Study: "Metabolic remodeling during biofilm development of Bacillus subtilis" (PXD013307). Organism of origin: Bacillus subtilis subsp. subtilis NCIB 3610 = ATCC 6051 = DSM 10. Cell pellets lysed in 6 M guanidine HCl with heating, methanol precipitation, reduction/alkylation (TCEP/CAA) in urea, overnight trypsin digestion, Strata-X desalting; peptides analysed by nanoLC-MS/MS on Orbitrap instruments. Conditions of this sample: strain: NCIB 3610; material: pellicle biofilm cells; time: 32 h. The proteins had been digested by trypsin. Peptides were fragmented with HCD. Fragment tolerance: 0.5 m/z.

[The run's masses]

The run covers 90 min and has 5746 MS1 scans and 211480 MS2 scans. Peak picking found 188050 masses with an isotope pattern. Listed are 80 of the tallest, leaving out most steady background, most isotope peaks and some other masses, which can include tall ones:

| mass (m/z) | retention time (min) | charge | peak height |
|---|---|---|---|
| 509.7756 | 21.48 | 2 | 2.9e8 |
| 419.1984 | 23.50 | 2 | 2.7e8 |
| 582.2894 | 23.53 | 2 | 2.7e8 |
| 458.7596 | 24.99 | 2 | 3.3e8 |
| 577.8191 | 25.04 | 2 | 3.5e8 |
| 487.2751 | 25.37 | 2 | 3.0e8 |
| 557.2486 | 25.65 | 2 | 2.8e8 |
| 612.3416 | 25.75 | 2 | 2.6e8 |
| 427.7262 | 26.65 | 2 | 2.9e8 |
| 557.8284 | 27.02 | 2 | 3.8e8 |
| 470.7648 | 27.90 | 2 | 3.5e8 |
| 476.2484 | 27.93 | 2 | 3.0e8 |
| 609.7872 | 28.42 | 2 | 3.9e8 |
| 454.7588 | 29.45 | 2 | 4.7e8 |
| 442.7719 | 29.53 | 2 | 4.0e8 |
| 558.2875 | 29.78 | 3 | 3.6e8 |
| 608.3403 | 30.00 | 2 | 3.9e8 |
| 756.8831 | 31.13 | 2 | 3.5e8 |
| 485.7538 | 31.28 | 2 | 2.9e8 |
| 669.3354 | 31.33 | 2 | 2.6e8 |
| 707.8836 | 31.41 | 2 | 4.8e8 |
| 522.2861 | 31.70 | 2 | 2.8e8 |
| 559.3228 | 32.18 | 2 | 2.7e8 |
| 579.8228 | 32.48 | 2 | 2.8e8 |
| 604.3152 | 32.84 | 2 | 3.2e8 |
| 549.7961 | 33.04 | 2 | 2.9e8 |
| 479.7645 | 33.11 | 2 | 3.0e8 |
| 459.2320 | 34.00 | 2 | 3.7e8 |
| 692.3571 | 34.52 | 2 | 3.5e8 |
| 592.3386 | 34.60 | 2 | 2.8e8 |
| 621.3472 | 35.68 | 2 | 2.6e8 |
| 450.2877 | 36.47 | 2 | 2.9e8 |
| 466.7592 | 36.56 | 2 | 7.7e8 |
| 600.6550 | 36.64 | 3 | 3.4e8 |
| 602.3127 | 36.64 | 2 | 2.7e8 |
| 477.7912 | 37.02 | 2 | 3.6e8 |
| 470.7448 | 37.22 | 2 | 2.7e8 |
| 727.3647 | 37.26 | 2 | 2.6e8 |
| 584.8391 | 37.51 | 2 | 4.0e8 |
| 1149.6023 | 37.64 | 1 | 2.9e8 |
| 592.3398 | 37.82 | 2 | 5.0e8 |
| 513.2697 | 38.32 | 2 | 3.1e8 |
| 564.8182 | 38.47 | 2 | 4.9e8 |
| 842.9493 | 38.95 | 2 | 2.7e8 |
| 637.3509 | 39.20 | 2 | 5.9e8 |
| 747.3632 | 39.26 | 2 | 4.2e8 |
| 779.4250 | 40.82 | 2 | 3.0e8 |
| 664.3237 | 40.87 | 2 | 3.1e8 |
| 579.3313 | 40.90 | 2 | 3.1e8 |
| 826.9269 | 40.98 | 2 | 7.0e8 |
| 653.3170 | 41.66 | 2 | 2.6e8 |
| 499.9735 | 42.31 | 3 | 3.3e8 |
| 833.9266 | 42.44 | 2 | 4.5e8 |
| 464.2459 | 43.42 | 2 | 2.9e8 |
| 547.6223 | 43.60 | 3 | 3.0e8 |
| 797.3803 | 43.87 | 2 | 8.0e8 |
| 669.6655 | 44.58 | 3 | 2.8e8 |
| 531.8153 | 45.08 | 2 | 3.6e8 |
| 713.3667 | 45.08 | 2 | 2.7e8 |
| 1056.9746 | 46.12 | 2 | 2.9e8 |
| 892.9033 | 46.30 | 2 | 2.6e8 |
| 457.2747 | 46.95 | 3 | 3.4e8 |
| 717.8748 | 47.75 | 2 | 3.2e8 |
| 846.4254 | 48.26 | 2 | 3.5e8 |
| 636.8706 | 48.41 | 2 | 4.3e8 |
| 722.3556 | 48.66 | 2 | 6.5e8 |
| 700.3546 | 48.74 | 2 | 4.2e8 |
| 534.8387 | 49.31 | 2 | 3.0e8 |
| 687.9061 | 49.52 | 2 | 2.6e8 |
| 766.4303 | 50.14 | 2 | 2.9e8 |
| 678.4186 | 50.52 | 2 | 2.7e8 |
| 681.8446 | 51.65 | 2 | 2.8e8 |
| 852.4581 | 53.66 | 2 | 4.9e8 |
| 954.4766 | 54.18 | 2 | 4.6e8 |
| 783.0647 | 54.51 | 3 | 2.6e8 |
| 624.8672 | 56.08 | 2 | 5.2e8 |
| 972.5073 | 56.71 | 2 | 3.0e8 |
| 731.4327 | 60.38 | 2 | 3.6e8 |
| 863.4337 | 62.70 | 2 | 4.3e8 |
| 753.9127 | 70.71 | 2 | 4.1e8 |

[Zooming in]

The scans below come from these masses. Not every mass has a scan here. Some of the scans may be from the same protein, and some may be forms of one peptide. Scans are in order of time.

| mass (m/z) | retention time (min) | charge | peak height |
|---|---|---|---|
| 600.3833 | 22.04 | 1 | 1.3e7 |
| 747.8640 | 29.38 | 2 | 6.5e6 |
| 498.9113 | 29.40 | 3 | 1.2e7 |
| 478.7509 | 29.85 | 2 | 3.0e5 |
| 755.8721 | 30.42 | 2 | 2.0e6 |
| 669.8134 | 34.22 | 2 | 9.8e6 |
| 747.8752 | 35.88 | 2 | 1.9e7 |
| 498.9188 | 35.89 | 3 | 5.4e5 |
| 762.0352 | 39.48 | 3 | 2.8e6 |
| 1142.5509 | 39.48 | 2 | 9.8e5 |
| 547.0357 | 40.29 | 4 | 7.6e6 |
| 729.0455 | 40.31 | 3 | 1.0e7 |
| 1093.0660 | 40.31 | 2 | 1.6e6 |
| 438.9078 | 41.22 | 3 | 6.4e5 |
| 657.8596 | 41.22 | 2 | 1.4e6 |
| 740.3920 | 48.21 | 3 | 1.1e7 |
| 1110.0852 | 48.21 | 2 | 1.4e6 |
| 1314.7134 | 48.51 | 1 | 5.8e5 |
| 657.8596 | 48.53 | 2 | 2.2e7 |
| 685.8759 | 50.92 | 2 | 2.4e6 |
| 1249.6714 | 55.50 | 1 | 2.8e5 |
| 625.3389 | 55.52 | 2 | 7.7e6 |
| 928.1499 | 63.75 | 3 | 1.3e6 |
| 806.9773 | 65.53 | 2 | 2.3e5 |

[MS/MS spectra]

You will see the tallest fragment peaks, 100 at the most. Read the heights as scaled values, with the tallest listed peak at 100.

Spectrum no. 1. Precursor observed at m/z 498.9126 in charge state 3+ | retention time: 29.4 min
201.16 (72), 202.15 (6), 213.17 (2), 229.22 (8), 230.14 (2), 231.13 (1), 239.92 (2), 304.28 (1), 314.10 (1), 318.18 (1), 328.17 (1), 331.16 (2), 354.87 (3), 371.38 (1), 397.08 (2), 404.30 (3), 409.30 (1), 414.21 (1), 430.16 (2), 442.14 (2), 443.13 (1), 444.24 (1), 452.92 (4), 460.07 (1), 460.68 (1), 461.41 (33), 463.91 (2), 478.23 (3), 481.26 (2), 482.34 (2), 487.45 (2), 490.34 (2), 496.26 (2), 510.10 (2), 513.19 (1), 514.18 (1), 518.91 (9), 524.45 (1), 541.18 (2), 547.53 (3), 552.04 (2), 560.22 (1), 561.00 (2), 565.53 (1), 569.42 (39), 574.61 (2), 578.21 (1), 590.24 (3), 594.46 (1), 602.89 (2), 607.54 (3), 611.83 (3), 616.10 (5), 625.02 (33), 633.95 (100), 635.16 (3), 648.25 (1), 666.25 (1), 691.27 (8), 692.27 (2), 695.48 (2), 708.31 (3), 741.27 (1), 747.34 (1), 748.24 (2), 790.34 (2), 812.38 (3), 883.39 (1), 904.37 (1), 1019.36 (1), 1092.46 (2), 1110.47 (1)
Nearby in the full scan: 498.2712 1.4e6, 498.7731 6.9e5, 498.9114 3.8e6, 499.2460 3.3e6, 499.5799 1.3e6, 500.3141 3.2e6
Sequence: DIETDNVTEFRR, almost certain
From: Methylthioribose-1-phosphate isomerase (mtnA, O31662)
Labelled peaks:
mz,ion
331.16,y2
478.23,y3
708.31,y5
354.87,y5++
404.30,y6++
461.41,y7++
518.91,y8++
569.42,y9++
633.95,y10++
229.22,b2
590.24,y4-NH3
691.27,y5-NH3
625.02,y10-H2O++
201.16,a2
692.27,y5-NH3 iso1

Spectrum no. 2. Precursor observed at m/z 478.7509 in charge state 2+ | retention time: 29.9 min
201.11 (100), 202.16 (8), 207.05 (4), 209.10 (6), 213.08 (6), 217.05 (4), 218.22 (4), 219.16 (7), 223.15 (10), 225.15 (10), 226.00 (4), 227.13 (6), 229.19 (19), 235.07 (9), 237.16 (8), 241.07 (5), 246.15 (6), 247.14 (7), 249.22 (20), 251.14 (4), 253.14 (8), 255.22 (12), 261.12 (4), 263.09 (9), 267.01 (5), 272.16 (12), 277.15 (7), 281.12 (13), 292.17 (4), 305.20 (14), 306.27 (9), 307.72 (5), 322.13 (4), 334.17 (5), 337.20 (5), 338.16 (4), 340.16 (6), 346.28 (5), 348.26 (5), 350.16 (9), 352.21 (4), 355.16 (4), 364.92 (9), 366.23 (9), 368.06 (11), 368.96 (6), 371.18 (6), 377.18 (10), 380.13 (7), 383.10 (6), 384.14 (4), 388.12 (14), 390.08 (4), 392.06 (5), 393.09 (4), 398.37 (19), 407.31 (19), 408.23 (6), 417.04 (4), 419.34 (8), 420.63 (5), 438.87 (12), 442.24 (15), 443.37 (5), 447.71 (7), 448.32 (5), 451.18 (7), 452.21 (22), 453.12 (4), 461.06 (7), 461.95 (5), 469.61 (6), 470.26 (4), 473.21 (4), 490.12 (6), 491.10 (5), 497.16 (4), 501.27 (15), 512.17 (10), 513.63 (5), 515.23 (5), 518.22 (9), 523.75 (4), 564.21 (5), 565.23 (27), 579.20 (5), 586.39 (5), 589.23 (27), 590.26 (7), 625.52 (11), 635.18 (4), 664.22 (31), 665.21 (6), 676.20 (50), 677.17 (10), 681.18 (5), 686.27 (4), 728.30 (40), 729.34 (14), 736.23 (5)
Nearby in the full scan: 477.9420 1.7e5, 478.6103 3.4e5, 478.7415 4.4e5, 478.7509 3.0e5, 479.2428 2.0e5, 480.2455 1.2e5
Sequence: (+42.01)-THSFAVPR, almost certain
From: Methylthioribose-1-phosphate isomerase (mtnA, O31662)
Labelled peaks:
mz,ion
272.16,y2
371.18,y3
442.24,y4
589.23,y5
676.20,y6
407.31,y7++
281.12,b2
368.06,b3
515.23,b4
263.09,b2-H2O
350.16,b3-H2O
497.16,b4-H2O
253.14,a2
340.16,a3
443.37,y4 iso1
590.26,y5 iso1
677.17,y6 iso1

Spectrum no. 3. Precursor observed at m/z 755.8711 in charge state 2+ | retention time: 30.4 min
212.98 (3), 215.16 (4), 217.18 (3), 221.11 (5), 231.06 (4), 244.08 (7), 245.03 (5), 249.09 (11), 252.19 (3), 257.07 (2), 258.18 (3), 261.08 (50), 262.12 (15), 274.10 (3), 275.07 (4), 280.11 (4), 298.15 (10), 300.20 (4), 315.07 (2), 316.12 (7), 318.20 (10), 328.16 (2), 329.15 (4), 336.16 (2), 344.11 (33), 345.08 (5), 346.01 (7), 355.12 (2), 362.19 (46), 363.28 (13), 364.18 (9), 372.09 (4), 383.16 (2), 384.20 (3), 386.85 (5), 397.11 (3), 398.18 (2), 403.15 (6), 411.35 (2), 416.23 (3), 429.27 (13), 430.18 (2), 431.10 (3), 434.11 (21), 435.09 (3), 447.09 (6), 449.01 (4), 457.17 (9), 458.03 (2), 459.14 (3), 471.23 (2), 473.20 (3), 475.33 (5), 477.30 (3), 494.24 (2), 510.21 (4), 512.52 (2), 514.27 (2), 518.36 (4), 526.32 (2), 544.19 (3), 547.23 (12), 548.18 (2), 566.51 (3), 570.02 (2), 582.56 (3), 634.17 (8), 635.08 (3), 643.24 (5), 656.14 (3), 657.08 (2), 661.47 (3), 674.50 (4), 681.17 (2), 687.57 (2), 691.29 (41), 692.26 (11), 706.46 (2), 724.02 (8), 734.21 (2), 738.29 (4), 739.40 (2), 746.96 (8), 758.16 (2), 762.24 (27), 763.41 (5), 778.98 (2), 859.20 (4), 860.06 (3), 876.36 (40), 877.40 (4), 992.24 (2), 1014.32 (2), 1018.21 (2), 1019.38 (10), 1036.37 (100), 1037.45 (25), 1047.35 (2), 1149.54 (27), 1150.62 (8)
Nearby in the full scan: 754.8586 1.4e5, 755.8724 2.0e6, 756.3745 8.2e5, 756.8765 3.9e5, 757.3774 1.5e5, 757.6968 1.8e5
Sequence: IM(+15.99)TIC(+57.02)NAGSIATSR, almost certain
From: Methylthioribose-1-phosphate isomerase (mtnA, O31662)
Labelled peaks:
mz,ion
262.12,y2
434.11,y4
547.23,y5
691.29,y7
762.24,y8
876.36,y9
1036.37,y10
1149.54,y11
261.08,b2
362.19,b3
1019.38,y10-NH3
344.11,b3-H2O
457.17,b4-H2O
746.96,precursor-H2O++
363.28,b3 iso1
435.09,y4 iso1
458.03,b4-H2O iso1
548.18,y5 iso1
692.26,y7 iso1
763.41,y8 iso1
1037.45,y10 iso1
1150.62,y11 iso1

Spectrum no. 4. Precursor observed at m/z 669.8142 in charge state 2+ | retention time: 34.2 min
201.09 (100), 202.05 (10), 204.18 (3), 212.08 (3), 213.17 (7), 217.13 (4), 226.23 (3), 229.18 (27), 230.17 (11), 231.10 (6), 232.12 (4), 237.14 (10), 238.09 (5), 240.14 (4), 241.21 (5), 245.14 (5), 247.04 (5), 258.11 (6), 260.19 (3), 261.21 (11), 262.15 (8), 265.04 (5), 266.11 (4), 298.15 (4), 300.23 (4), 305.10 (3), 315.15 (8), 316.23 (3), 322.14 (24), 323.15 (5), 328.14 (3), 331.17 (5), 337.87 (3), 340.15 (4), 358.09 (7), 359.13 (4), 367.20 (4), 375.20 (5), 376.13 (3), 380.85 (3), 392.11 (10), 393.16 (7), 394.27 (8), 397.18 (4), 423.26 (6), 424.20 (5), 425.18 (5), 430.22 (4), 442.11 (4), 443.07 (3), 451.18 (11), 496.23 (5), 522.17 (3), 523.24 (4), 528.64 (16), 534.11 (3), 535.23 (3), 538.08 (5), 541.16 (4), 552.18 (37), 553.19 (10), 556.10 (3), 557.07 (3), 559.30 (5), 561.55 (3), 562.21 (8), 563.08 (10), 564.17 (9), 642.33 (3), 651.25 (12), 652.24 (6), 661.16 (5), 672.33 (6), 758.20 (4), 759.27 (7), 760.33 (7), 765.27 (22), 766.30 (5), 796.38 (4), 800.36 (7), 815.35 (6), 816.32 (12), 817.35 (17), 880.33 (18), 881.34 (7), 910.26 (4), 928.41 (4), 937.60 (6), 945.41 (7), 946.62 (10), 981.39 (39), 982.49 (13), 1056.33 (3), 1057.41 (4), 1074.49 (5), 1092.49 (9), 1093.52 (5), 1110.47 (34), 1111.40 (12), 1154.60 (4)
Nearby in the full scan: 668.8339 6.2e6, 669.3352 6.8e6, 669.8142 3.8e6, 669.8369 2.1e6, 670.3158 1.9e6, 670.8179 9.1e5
Against scan 1, the neutral mass is about 156.10 Da lighter. Recurring here: scan 1's b2. Shifted by that mass: scan 1's y3 to 322.14 (y2 here), y5 to 552.18 (y4 here).
Sequence: DIETDNVTEFR, almost certain
From: Methylthioribose-1-phosphate isomerase (mtnA, O31662)
Labelled peaks:
mz,ion
322.14,y2
451.18,y3
552.18,y4
651.25,y5
765.27,y6
880.33,y7
981.39,y8
1110.47,y9
229.18,b2
358.09,b3
305.10,y2-NH3
1092.49,y9-H2O
340.15,b3-H2O
201.09,a2
553.19,y4 iso1
652.24,y5 iso1
766.30,y6 iso1
881.34,y7 iso1
982.49,y8 iso1
1093.52,y9-H2O iso1
1111.40,y9 iso1

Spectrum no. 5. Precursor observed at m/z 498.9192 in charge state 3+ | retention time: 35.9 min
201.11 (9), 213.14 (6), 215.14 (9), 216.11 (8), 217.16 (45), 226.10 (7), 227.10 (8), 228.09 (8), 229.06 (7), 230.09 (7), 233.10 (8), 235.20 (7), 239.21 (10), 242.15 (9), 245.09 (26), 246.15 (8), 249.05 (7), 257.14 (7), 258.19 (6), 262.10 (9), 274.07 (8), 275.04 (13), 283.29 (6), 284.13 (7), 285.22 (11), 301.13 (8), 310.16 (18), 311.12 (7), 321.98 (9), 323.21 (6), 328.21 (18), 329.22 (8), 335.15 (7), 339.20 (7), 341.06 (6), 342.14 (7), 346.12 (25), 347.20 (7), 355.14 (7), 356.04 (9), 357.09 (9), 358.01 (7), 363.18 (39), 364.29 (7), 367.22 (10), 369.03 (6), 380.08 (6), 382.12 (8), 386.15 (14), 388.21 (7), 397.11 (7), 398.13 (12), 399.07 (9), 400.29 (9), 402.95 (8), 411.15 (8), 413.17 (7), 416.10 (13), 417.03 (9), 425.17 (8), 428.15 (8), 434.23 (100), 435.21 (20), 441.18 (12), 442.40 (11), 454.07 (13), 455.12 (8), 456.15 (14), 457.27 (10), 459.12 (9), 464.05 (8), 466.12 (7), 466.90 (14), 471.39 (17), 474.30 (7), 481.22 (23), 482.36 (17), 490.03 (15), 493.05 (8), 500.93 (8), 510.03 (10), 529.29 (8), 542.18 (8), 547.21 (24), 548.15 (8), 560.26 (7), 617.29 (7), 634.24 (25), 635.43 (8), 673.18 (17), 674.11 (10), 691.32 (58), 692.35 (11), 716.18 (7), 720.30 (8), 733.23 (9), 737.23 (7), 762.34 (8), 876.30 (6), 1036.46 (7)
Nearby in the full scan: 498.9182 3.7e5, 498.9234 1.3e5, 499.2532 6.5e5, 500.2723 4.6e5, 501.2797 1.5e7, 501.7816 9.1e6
Against scan 3, the neutral mass is about 15.99 Da lighter. The peaks in common include scan 3's y2, y4, y5, y8 and y10. Shifted by that mass: scan 3's b2 to 245.09.
Sequence: IMTIC(+57.02)NAGSIATSR, almost certain
From: Methylthioribose-1-phosphate isomerase (mtnA, O31662)
Labelled peaks:
mz,ion
262.10,y2
363.18,y3
434.23,y4
547.21,y5
634.24,y6
762.34,y8
382.12,y8++
1036.46,y10
245.09,b2
459.12,b4
733.23,b6
529.29,y5-H2O
227.10,b2-H2O
441.18,b4-H2O
217.16,a2
346.12,b3 or y7++
691.32,y7 or y13++
364.29,y3 iso1
435.21,y4 iso1
548.15,y5 iso1
635.43,y6 iso1

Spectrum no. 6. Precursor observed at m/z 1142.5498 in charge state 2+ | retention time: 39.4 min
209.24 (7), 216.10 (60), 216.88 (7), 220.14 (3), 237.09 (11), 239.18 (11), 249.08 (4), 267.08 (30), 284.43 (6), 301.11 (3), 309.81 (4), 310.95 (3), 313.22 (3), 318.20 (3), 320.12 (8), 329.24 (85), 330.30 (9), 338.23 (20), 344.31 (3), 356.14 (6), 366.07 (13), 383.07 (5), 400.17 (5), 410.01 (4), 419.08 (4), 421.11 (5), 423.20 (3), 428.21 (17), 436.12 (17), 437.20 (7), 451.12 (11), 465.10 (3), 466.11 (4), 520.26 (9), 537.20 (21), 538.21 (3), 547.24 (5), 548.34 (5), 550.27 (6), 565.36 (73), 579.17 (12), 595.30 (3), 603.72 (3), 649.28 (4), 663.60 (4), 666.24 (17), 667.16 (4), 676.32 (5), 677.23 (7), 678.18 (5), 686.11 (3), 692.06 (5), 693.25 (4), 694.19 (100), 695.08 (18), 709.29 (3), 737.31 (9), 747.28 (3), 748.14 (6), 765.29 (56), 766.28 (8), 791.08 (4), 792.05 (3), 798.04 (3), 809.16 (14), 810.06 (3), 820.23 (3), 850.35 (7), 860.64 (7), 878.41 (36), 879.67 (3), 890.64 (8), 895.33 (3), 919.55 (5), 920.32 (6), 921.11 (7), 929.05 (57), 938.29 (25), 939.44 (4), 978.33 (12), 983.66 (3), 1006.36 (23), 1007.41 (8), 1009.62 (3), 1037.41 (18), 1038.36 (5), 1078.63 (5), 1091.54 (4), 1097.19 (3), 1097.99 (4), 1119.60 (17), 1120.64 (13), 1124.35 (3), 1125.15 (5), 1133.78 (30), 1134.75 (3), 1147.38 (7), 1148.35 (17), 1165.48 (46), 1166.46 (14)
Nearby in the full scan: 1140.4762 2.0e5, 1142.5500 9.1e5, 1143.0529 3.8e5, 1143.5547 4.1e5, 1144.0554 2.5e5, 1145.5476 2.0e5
Sequence: TNLVHEAIQIQVEDEETC(+57.02)R, almost certain
From: Methylthioribose-1-phosphate isomerase (mtnA, O31662)
Labelled peaks:
mz,ion
436.12,y3
694.19,y5
809.16,y6
938.29,y7
1037.41,y8
1165.48,y9
929.05,y15++
978.33,y16++
216.10,b2
329.24,b3
428.21,b4
565.36,b5
765.29,b7
878.41,b8
1006.36,b9
1119.60,b10
419.08,y3-NH3
920.32,y7-H2O
1147.38,y9-H2O
1148.35,y9-NH3
747.28,b7-H2O
301.11,a3
400.17,a4
537.20,a5
666.24,a6
737.31,a7
850.35,a8
1091.54,a10
1133.78,precursor-H2O++
695.08,y5 iso1
766.28,b7 iso1
810.06,y6 iso1
939.44,y7 iso1
1007.41,b9 iso1
1038.36,y8 iso1
1120.64,b10 iso1
1166.46,y9 iso1

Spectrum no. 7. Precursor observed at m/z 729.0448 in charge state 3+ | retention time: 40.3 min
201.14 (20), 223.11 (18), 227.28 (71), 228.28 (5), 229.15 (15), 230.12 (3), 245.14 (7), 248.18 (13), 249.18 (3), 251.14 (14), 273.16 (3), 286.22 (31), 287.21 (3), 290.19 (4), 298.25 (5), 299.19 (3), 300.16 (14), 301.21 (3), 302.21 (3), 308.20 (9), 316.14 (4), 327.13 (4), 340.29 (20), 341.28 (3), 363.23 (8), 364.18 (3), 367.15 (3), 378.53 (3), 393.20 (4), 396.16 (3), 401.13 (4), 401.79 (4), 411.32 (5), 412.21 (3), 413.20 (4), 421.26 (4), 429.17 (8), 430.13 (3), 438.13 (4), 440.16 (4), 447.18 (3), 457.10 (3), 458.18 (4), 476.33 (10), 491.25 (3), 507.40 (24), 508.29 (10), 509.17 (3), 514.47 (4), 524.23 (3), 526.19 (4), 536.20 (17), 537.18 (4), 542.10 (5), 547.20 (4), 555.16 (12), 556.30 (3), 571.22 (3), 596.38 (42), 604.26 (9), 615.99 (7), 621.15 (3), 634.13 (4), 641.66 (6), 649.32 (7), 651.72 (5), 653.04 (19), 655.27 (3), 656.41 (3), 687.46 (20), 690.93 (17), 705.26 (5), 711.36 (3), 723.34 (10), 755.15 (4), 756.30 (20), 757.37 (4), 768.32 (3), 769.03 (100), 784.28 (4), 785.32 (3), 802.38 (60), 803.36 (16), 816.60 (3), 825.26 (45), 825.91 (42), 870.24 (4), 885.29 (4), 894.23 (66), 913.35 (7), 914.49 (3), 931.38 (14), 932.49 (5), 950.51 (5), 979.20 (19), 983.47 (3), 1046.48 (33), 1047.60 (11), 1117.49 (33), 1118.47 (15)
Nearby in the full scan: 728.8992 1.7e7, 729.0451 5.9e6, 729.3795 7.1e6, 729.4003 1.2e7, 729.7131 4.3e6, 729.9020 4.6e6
Sequence: DLGLHIYAC(+57.02)ETRPVLQGSR, almost certain
From: Methylthioribose-1-phosphate isomerase (mtnA, O31662)
Labelled peaks:
mz,ion
447.18,y4
756.30,y7
507.40,y9++
687.46,y12++
769.03,y13++
825.26,y14++
894.23,y15++
596.38,y15+++
950.51,y16++
979.20,y17++
653.04,y17+++
690.93,y18+++
229.15,b2
286.22,b3
536.20,b5
649.32,b6
201.14,a2
429.17,y4-H2O or y11-H2O+++
723.34,precursor-H2O+++
537.18,b5 iso1
757.37,y7 iso1

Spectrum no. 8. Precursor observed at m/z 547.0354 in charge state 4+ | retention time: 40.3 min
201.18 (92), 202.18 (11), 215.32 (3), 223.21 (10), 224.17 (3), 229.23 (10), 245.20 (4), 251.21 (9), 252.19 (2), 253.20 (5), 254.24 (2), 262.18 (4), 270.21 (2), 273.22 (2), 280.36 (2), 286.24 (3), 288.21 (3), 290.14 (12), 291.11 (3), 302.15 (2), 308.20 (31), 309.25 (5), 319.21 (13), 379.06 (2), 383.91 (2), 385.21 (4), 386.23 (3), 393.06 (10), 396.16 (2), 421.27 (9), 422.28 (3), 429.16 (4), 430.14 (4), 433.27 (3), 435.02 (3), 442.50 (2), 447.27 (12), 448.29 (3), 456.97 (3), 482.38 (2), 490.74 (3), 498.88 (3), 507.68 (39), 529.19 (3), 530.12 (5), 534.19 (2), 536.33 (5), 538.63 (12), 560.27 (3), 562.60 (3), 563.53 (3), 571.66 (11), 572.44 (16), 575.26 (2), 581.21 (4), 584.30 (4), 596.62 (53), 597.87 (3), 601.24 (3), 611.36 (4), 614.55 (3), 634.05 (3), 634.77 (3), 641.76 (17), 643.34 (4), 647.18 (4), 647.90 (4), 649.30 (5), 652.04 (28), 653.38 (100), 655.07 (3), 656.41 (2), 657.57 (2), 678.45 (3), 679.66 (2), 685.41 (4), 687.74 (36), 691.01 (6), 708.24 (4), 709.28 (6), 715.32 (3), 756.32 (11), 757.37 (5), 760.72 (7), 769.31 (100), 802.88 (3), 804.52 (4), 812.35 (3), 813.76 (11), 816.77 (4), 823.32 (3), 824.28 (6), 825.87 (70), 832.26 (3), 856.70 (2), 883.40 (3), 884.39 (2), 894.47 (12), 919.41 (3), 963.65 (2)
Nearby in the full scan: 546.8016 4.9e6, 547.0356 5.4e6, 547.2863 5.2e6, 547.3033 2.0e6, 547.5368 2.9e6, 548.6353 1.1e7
Same neutral mass as scan 7, at another charge and at about the same time. Shared peaks include scan 7's b5, y4, y7, y9++, y12++, y13++, y15+++ and y17+++.
Sequence: DLGLHIYAC(+57.02)ETRPVLQGSR, almost certain
From: Methylthioribose-1-phosphate isomerase (mtnA, O31662)
Labelled peaks:
mz,ion
262.18,y2
319.21,y3
447.27,y4
560.27,y5
756.32,y7
507.68,y9++
571.66,y10++
652.04,y11++
687.74,y12++
769.31,y13++
825.87,y14++
596.62,y15+++
653.38,y17+++
229.23,b2
286.24,b3
536.33,b5
813.76,b14++
201.18,a2
448.29,y4 iso1
757.37,y7 iso1

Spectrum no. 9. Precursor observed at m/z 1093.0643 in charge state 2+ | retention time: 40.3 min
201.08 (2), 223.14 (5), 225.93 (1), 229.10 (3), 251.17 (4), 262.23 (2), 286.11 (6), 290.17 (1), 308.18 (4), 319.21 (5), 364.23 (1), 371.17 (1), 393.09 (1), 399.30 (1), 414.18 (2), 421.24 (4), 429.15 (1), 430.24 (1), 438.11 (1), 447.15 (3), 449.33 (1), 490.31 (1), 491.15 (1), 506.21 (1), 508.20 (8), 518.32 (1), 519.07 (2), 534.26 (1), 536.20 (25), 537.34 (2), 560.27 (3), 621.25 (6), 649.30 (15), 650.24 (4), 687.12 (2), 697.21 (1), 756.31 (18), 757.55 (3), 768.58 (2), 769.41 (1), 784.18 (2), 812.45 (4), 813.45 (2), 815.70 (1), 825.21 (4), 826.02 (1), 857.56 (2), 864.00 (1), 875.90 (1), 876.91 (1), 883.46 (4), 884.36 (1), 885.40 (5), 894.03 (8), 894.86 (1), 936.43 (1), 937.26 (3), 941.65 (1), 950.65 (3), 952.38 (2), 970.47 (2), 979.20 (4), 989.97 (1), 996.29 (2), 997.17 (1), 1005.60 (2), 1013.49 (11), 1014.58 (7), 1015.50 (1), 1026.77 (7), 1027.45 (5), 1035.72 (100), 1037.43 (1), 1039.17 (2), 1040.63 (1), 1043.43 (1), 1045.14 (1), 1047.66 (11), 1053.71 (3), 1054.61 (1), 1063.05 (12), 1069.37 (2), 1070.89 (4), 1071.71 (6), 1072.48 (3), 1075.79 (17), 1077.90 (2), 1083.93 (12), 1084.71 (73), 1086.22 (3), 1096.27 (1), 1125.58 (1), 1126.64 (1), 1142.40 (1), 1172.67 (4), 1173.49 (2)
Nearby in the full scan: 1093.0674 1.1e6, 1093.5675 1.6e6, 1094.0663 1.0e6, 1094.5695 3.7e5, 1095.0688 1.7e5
The same neutral mass as scan 7, at another charge and at about the same time. The peaks in common include that scan's b2, b3, b5, b6, y4, y7 and y15++.
Sequence: DLGLHIYAC(+57.02)ETRPVLQGSR, almost certain
From: Methylthioribose-1-phosphate isomerase (mtnA, O31662)
Labelled peaks:
mz,ion
319.21,y3
447.15,y4
560.27,y5
756.31,y7
1013.49,y9
894.03,y15++
1035.72,y18++
229.10,b2
286.11,b3
536.20,b5
649.30,b6
812.45,b7
883.46,b8
201.08,a2
508.20,a5
621.25,a6
1083.93,precursor-H2O++
537.34,b5 iso1
650.24,b6 iso1
813.45,b7 iso1
884.36,b8 iso1
1014.58,y9 iso1

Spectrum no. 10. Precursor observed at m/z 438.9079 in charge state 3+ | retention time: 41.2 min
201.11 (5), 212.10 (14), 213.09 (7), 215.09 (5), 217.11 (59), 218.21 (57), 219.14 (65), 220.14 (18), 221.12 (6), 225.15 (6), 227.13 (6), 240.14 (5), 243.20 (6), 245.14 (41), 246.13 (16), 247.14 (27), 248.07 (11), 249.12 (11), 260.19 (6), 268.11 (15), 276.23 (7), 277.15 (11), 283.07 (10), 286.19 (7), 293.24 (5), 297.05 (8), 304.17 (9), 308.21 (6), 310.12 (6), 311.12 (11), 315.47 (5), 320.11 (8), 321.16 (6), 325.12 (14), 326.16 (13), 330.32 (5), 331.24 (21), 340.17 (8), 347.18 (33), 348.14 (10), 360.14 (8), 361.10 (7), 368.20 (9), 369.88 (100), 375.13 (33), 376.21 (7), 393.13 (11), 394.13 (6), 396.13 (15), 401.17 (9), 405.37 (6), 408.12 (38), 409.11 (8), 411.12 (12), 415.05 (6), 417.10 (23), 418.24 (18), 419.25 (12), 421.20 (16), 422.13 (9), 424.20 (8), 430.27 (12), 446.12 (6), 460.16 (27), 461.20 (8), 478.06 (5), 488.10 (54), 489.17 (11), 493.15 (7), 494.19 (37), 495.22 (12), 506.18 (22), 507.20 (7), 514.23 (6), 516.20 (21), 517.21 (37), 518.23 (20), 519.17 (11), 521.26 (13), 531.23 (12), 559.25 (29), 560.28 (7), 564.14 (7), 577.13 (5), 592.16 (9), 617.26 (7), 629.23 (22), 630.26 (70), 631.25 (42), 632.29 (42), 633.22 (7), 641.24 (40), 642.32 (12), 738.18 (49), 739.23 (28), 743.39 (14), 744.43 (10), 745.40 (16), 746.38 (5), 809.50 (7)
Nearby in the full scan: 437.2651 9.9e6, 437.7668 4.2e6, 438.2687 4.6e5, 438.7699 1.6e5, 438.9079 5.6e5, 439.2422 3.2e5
Sequence: YGTALAPFYLAK, almost certain
From: Methylthioribose-1-phosphate isomerase (mtnA, O31662)
Labelled peaks:
mz,ion
331.24,y3
494.19,y4
641.24,y5
738.18,y6
369.88,y6++
809.50,y7
405.37,y7++
393.13,b4
506.18,b5
577.13,b6
411.12,b8++
375.13,b4-H2O
376.21,b4-H2O iso1
495.22,y4 iso1
507.20,b5 iso1
642.32,y5 iso1
739.23,y6 iso1

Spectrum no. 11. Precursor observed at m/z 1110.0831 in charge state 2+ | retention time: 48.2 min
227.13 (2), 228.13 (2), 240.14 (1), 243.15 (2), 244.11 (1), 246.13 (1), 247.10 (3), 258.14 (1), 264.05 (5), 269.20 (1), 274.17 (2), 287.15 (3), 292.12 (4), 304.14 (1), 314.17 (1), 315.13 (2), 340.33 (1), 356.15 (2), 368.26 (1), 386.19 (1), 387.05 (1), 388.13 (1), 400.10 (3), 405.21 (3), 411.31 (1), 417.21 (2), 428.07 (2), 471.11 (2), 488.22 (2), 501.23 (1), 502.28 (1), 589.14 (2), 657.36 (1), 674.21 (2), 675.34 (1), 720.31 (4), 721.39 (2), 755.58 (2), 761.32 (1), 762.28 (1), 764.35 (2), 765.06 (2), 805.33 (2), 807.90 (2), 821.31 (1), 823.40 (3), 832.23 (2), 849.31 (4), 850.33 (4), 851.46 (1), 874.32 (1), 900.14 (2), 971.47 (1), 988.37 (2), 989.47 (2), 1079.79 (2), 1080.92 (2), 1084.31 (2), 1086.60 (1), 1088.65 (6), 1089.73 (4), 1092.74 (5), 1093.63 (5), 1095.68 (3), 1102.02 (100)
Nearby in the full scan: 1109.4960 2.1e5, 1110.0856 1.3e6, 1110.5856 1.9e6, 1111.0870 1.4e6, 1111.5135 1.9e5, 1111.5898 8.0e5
Sequence: QYLNSSRPTAINLSWALER, almost certain
From: Methylthioribose-1-phosphate isomerase (mtnA, O31662)
Labelled peaks:
mz,ion
292.12,b2
405.21,b3
849.31,b7
287.15,y2-NH3
400.10,y3-NH3
264.05,a2
1102.02,precursor-NH3++

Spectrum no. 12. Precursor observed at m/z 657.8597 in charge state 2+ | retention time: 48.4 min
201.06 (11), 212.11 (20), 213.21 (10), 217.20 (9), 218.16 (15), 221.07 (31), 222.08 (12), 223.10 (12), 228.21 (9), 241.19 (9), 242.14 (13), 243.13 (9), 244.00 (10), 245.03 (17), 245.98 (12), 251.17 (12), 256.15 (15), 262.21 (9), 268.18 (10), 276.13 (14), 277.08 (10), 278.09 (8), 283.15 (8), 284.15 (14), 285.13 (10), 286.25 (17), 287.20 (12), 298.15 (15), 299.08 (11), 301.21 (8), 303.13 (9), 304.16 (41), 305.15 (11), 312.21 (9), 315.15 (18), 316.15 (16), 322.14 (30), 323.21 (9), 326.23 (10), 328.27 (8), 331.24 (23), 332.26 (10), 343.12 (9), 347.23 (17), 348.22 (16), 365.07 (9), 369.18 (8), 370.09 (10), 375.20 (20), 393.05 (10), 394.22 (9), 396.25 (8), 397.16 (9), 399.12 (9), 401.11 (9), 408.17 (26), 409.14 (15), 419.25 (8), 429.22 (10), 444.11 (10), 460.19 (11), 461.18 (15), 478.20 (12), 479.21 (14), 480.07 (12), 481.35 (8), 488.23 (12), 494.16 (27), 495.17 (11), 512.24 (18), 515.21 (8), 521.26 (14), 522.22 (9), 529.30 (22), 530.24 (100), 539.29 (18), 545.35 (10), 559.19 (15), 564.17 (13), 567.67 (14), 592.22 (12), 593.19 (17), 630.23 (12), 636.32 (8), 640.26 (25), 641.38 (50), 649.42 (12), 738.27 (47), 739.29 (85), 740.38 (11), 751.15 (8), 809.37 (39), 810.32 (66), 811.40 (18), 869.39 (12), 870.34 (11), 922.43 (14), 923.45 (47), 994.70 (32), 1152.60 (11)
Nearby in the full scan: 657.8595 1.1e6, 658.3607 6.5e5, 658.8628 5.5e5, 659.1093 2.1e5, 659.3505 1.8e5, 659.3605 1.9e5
Same neutral mass as scan 10, in a different charge state, but 7 min later. Shared peaks include that scan's y3, y5, y6 and y7.
Sequence: YGTALAPFYLAK, almost certain
From: Methylthioribose-1-phosphate isomerase (mtnA, O31662)
Labelled peaks:
mz,ion
218.16,y2
331.24,y3
641.38,y5
738.27,y6
809.37,y7
922.43,y8
221.07,b2
322.14,b3
201.06,y2-NH3
304.16,b3-H2O
375.20,b4-H2O
488.23,b5-H2O
478.20,a5

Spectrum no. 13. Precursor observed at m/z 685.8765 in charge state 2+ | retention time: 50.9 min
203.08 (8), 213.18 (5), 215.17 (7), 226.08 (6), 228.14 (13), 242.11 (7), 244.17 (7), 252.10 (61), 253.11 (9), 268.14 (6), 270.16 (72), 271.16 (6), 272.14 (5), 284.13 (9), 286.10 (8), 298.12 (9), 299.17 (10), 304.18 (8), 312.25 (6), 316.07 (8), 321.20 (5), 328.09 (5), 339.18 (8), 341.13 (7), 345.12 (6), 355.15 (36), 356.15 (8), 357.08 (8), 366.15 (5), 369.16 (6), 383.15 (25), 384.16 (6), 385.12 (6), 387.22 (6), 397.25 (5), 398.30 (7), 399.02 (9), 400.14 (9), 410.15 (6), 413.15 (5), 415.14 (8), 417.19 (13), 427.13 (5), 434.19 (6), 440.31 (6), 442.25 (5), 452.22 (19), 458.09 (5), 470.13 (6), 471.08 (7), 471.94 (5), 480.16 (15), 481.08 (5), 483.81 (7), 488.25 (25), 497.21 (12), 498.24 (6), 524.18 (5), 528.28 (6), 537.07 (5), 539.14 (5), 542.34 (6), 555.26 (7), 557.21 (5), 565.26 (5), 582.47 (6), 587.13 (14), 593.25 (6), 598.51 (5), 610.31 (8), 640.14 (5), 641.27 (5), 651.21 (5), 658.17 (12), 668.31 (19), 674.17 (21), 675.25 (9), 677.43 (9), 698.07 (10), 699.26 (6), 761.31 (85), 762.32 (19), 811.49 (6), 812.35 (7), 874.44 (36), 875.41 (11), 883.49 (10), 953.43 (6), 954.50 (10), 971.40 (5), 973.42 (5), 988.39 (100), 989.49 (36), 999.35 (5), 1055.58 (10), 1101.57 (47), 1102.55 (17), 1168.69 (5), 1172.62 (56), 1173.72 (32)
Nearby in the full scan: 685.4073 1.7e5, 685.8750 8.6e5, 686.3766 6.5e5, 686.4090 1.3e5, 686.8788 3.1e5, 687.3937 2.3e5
Sequence: PTAINLSWALER, almost certain
From: Methylthioribose-1-phosphate isomerase (mtnA, O31662)
Labelled peaks:
mz,ion
304.18,y2
417.19,y3
488.25,y4
674.17,y5
761.31,y6
874.44,y7
988.39,y8
1101.57,y9
1172.62,y10
270.16,b3
383.15,b4
497.21,b5
610.31,b6
883.49,b8
954.50,b9
286.10,y2-H2O
400.14,y3-NH3
971.40,y8-NH3
252.10,b3-H2O
480.16,b5-NH3
593.25,b6-NH3
242.11,a3
355.15,a4
384.16,b4 iso1
481.08,b5-NH3 iso1
675.25,y5 iso1
762.32,y6 iso1
875.41,y7 iso1
989.49,y8 iso1
1102.55,y9 iso1
1173.72,y10 iso1

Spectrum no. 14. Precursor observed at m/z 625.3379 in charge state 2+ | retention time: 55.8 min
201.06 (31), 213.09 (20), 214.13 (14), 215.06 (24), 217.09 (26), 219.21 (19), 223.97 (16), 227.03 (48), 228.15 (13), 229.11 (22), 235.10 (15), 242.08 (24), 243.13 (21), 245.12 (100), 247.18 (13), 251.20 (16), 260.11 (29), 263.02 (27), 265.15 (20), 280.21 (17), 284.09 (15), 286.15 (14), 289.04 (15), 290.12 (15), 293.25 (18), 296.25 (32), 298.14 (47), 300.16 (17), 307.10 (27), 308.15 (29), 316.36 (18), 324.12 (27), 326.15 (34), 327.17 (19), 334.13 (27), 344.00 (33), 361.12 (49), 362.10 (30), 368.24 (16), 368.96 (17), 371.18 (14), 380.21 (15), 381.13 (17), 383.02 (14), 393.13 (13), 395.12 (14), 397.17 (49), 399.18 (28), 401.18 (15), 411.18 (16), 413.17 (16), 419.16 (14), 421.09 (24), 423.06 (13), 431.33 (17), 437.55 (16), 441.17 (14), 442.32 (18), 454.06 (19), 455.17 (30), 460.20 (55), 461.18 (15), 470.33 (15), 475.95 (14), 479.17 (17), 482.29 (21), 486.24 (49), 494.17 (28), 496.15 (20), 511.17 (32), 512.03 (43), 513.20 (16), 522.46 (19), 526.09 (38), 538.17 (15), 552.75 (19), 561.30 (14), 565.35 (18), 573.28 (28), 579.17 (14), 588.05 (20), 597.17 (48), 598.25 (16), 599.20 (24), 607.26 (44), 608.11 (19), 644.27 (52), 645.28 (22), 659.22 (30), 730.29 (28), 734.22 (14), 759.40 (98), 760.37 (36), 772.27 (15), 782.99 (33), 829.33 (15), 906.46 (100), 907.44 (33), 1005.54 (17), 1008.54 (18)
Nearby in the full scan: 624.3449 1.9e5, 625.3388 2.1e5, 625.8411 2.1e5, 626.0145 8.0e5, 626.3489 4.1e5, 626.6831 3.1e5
Sequence: EDVFDAIVTLK, almost certain
From: Methylthioribose-1-phosphate isomerase (mtnA, O31662)
Labelled peaks:
mz,ion
260.11,y2
361.12,y3
460.20,y4
573.28,y5
644.27,y6
759.40,y7
906.46,y8
1005.54,y9
245.12,b2
344.00,b3
242.08,y2-H2O
227.03,b2-H2O
772.27,b7-H2O
461.18,y4 iso1
645.28,y6 iso1
760.37,y7 iso1
907.44,y8 iso1

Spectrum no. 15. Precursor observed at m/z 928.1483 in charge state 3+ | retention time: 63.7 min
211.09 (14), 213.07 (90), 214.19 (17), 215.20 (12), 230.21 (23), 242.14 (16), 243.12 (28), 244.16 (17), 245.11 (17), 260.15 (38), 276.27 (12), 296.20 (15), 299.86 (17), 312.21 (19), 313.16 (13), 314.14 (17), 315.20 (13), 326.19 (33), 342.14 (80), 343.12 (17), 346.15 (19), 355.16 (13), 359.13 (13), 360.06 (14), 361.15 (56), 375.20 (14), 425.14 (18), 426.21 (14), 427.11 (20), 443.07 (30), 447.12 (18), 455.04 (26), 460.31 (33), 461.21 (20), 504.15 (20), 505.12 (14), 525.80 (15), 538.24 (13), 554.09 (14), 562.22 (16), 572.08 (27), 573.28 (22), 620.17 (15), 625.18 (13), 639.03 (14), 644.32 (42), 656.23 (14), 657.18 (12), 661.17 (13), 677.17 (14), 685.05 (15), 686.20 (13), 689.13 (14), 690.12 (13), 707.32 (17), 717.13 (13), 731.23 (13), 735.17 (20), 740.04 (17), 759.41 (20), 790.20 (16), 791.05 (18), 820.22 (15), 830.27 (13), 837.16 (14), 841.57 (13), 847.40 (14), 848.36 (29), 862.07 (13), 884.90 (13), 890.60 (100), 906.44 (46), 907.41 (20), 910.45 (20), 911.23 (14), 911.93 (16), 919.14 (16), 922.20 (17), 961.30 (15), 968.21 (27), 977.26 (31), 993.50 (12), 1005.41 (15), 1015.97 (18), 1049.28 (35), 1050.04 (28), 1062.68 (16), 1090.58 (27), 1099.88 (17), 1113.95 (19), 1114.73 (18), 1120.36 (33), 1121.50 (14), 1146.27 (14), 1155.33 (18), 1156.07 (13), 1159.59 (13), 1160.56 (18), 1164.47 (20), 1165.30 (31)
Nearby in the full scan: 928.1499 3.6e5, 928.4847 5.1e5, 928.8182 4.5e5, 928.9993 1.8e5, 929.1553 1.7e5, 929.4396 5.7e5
Against scan 14, this peptide measures about 1532.76 Da heavier. Recurring here: that scan's y2, y3, y4, y6, y7, y8 and y9.
Sequence: LPDETEYLELTTKEDVFDAIVTLK, almost certain
From: Methylthioribose-1-phosphate isomerase (mtnA, O31662)
Labelled peaks:
mz,ion
260.15,y2
361.15,y3
460.31,y4
644.32,y6
759.41,y7
906.44,y8
1005.41,y9
1120.36,y10
740.04,y13++
968.21,y17++
1049.28,y18++
1113.95,y19++
1164.47,y20++
890.60,y23+++
211.09,b2
326.19,b3
455.04,b4
848.36,b7
961.30,b8
242.14,y2-H2O
830.27,b7-H2O
907.41,y8 iso1
1121.50,y10 iso1

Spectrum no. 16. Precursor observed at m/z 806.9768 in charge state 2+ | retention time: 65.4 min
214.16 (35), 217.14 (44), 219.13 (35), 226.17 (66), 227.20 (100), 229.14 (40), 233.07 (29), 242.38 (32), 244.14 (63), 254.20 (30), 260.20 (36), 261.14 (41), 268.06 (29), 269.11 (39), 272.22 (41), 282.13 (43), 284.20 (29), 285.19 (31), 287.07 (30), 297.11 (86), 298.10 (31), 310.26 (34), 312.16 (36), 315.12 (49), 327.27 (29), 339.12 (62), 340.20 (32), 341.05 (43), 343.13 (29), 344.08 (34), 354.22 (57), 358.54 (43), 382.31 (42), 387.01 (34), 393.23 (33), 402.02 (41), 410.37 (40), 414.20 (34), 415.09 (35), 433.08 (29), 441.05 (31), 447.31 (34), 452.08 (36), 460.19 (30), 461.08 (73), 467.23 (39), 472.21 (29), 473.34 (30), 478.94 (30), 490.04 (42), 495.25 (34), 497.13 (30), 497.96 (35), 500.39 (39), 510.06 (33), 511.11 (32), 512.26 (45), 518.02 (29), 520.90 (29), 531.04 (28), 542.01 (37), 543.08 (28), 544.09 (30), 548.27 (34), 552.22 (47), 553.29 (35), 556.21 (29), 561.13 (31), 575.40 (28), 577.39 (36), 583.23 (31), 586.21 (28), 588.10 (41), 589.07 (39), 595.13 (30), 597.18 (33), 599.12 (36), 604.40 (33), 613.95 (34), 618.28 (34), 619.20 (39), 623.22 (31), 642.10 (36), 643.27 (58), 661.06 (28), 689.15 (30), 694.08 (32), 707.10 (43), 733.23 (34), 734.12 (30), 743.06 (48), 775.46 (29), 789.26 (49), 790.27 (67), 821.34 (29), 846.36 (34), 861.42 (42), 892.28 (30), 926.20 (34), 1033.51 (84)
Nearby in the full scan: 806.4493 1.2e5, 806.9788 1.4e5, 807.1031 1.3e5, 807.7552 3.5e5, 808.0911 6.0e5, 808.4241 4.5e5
Sequence: GAPAIGITAAFGLALAAK, highly likely
From: Methylthioribose-1-phosphate isomerase (mtnA, O31662)
Labelled peaks:
mz,ion
402.02,y4
473.34,y5
586.21,y6
643.27,y7
790.27,y8
861.42,y9
1033.51,y11
226.17,b3
297.11,b4
467.23,b6

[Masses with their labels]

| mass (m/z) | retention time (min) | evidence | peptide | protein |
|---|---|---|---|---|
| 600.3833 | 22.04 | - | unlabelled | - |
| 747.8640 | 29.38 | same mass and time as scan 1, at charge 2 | DIETDNVTEFRR | mtnA |
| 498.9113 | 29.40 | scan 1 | DIETDNVTEFRR | mtnA |
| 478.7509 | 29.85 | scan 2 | (+42.01)-THSFAVPR | mtnA |
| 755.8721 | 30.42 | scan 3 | IM(+15.99)TIC(+57.02)NAGSIATSR | mtnA |
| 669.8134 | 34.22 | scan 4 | DIETDNVTEFR | mtnA |
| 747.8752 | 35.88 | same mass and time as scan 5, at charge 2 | IMTIC(+57.02)NAGSIATSR | mtnA |
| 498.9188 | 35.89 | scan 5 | IMTIC(+57.02)NAGSIATSR | mtnA |
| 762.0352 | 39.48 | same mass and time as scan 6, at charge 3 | TNLVHEAIQIQVEDEETC(+57.02)R | mtnA |
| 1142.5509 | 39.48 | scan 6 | TNLVHEAIQIQVEDEETC(+57.02)R | mtnA |
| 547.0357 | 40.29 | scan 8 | DLGLHIYAC(+57.02)ETRPVLQGSR | mtnA |
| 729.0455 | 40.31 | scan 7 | DLGLHIYAC(+57.02)ETRPVLQGSR | mtnA |
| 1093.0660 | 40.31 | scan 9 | DLGLHIYAC(+57.02)ETRPVLQGSR | mtnA |
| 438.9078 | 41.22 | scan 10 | YGTALAPFYLAK | mtnA |
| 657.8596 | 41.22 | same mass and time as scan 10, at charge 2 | YGTALAPFYLAK | mtnA |
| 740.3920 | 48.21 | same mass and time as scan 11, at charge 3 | QYLNSSRPTAINLSWALER | mtnA |
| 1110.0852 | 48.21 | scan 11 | QYLNSSRPTAINLSWALER | mtnA |
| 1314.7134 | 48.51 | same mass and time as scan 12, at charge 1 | YGTALAPFYLAK | mtnA |
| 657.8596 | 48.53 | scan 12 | YGTALAPFYLAK | mtnA |
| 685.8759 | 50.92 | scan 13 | PTAINLSWALER | mtnA |
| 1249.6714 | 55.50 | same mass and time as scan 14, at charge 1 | EDVFDAIVTLK | mtnA |
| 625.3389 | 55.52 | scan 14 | EDVFDAIVTLK | mtnA |
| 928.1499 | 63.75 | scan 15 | LPDETEYLELTTKEDVFDAIVTLK | mtnA |
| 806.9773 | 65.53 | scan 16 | GAPAIGITAAFGLALAAK | mtnA |

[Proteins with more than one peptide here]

- Scans 1, 2, 3, 4, 5, 6, 7, 8, 9, 10, 11, 12, 13, 14, 15 and 16: 12 peptides of Methylthioribose-1-phosphate isomerase (mtnA, O31662). These scans cover residues 2-9, 26-49, 52-81, 88-106, 122-140, 156-181 and 184-202 of its 353 residues.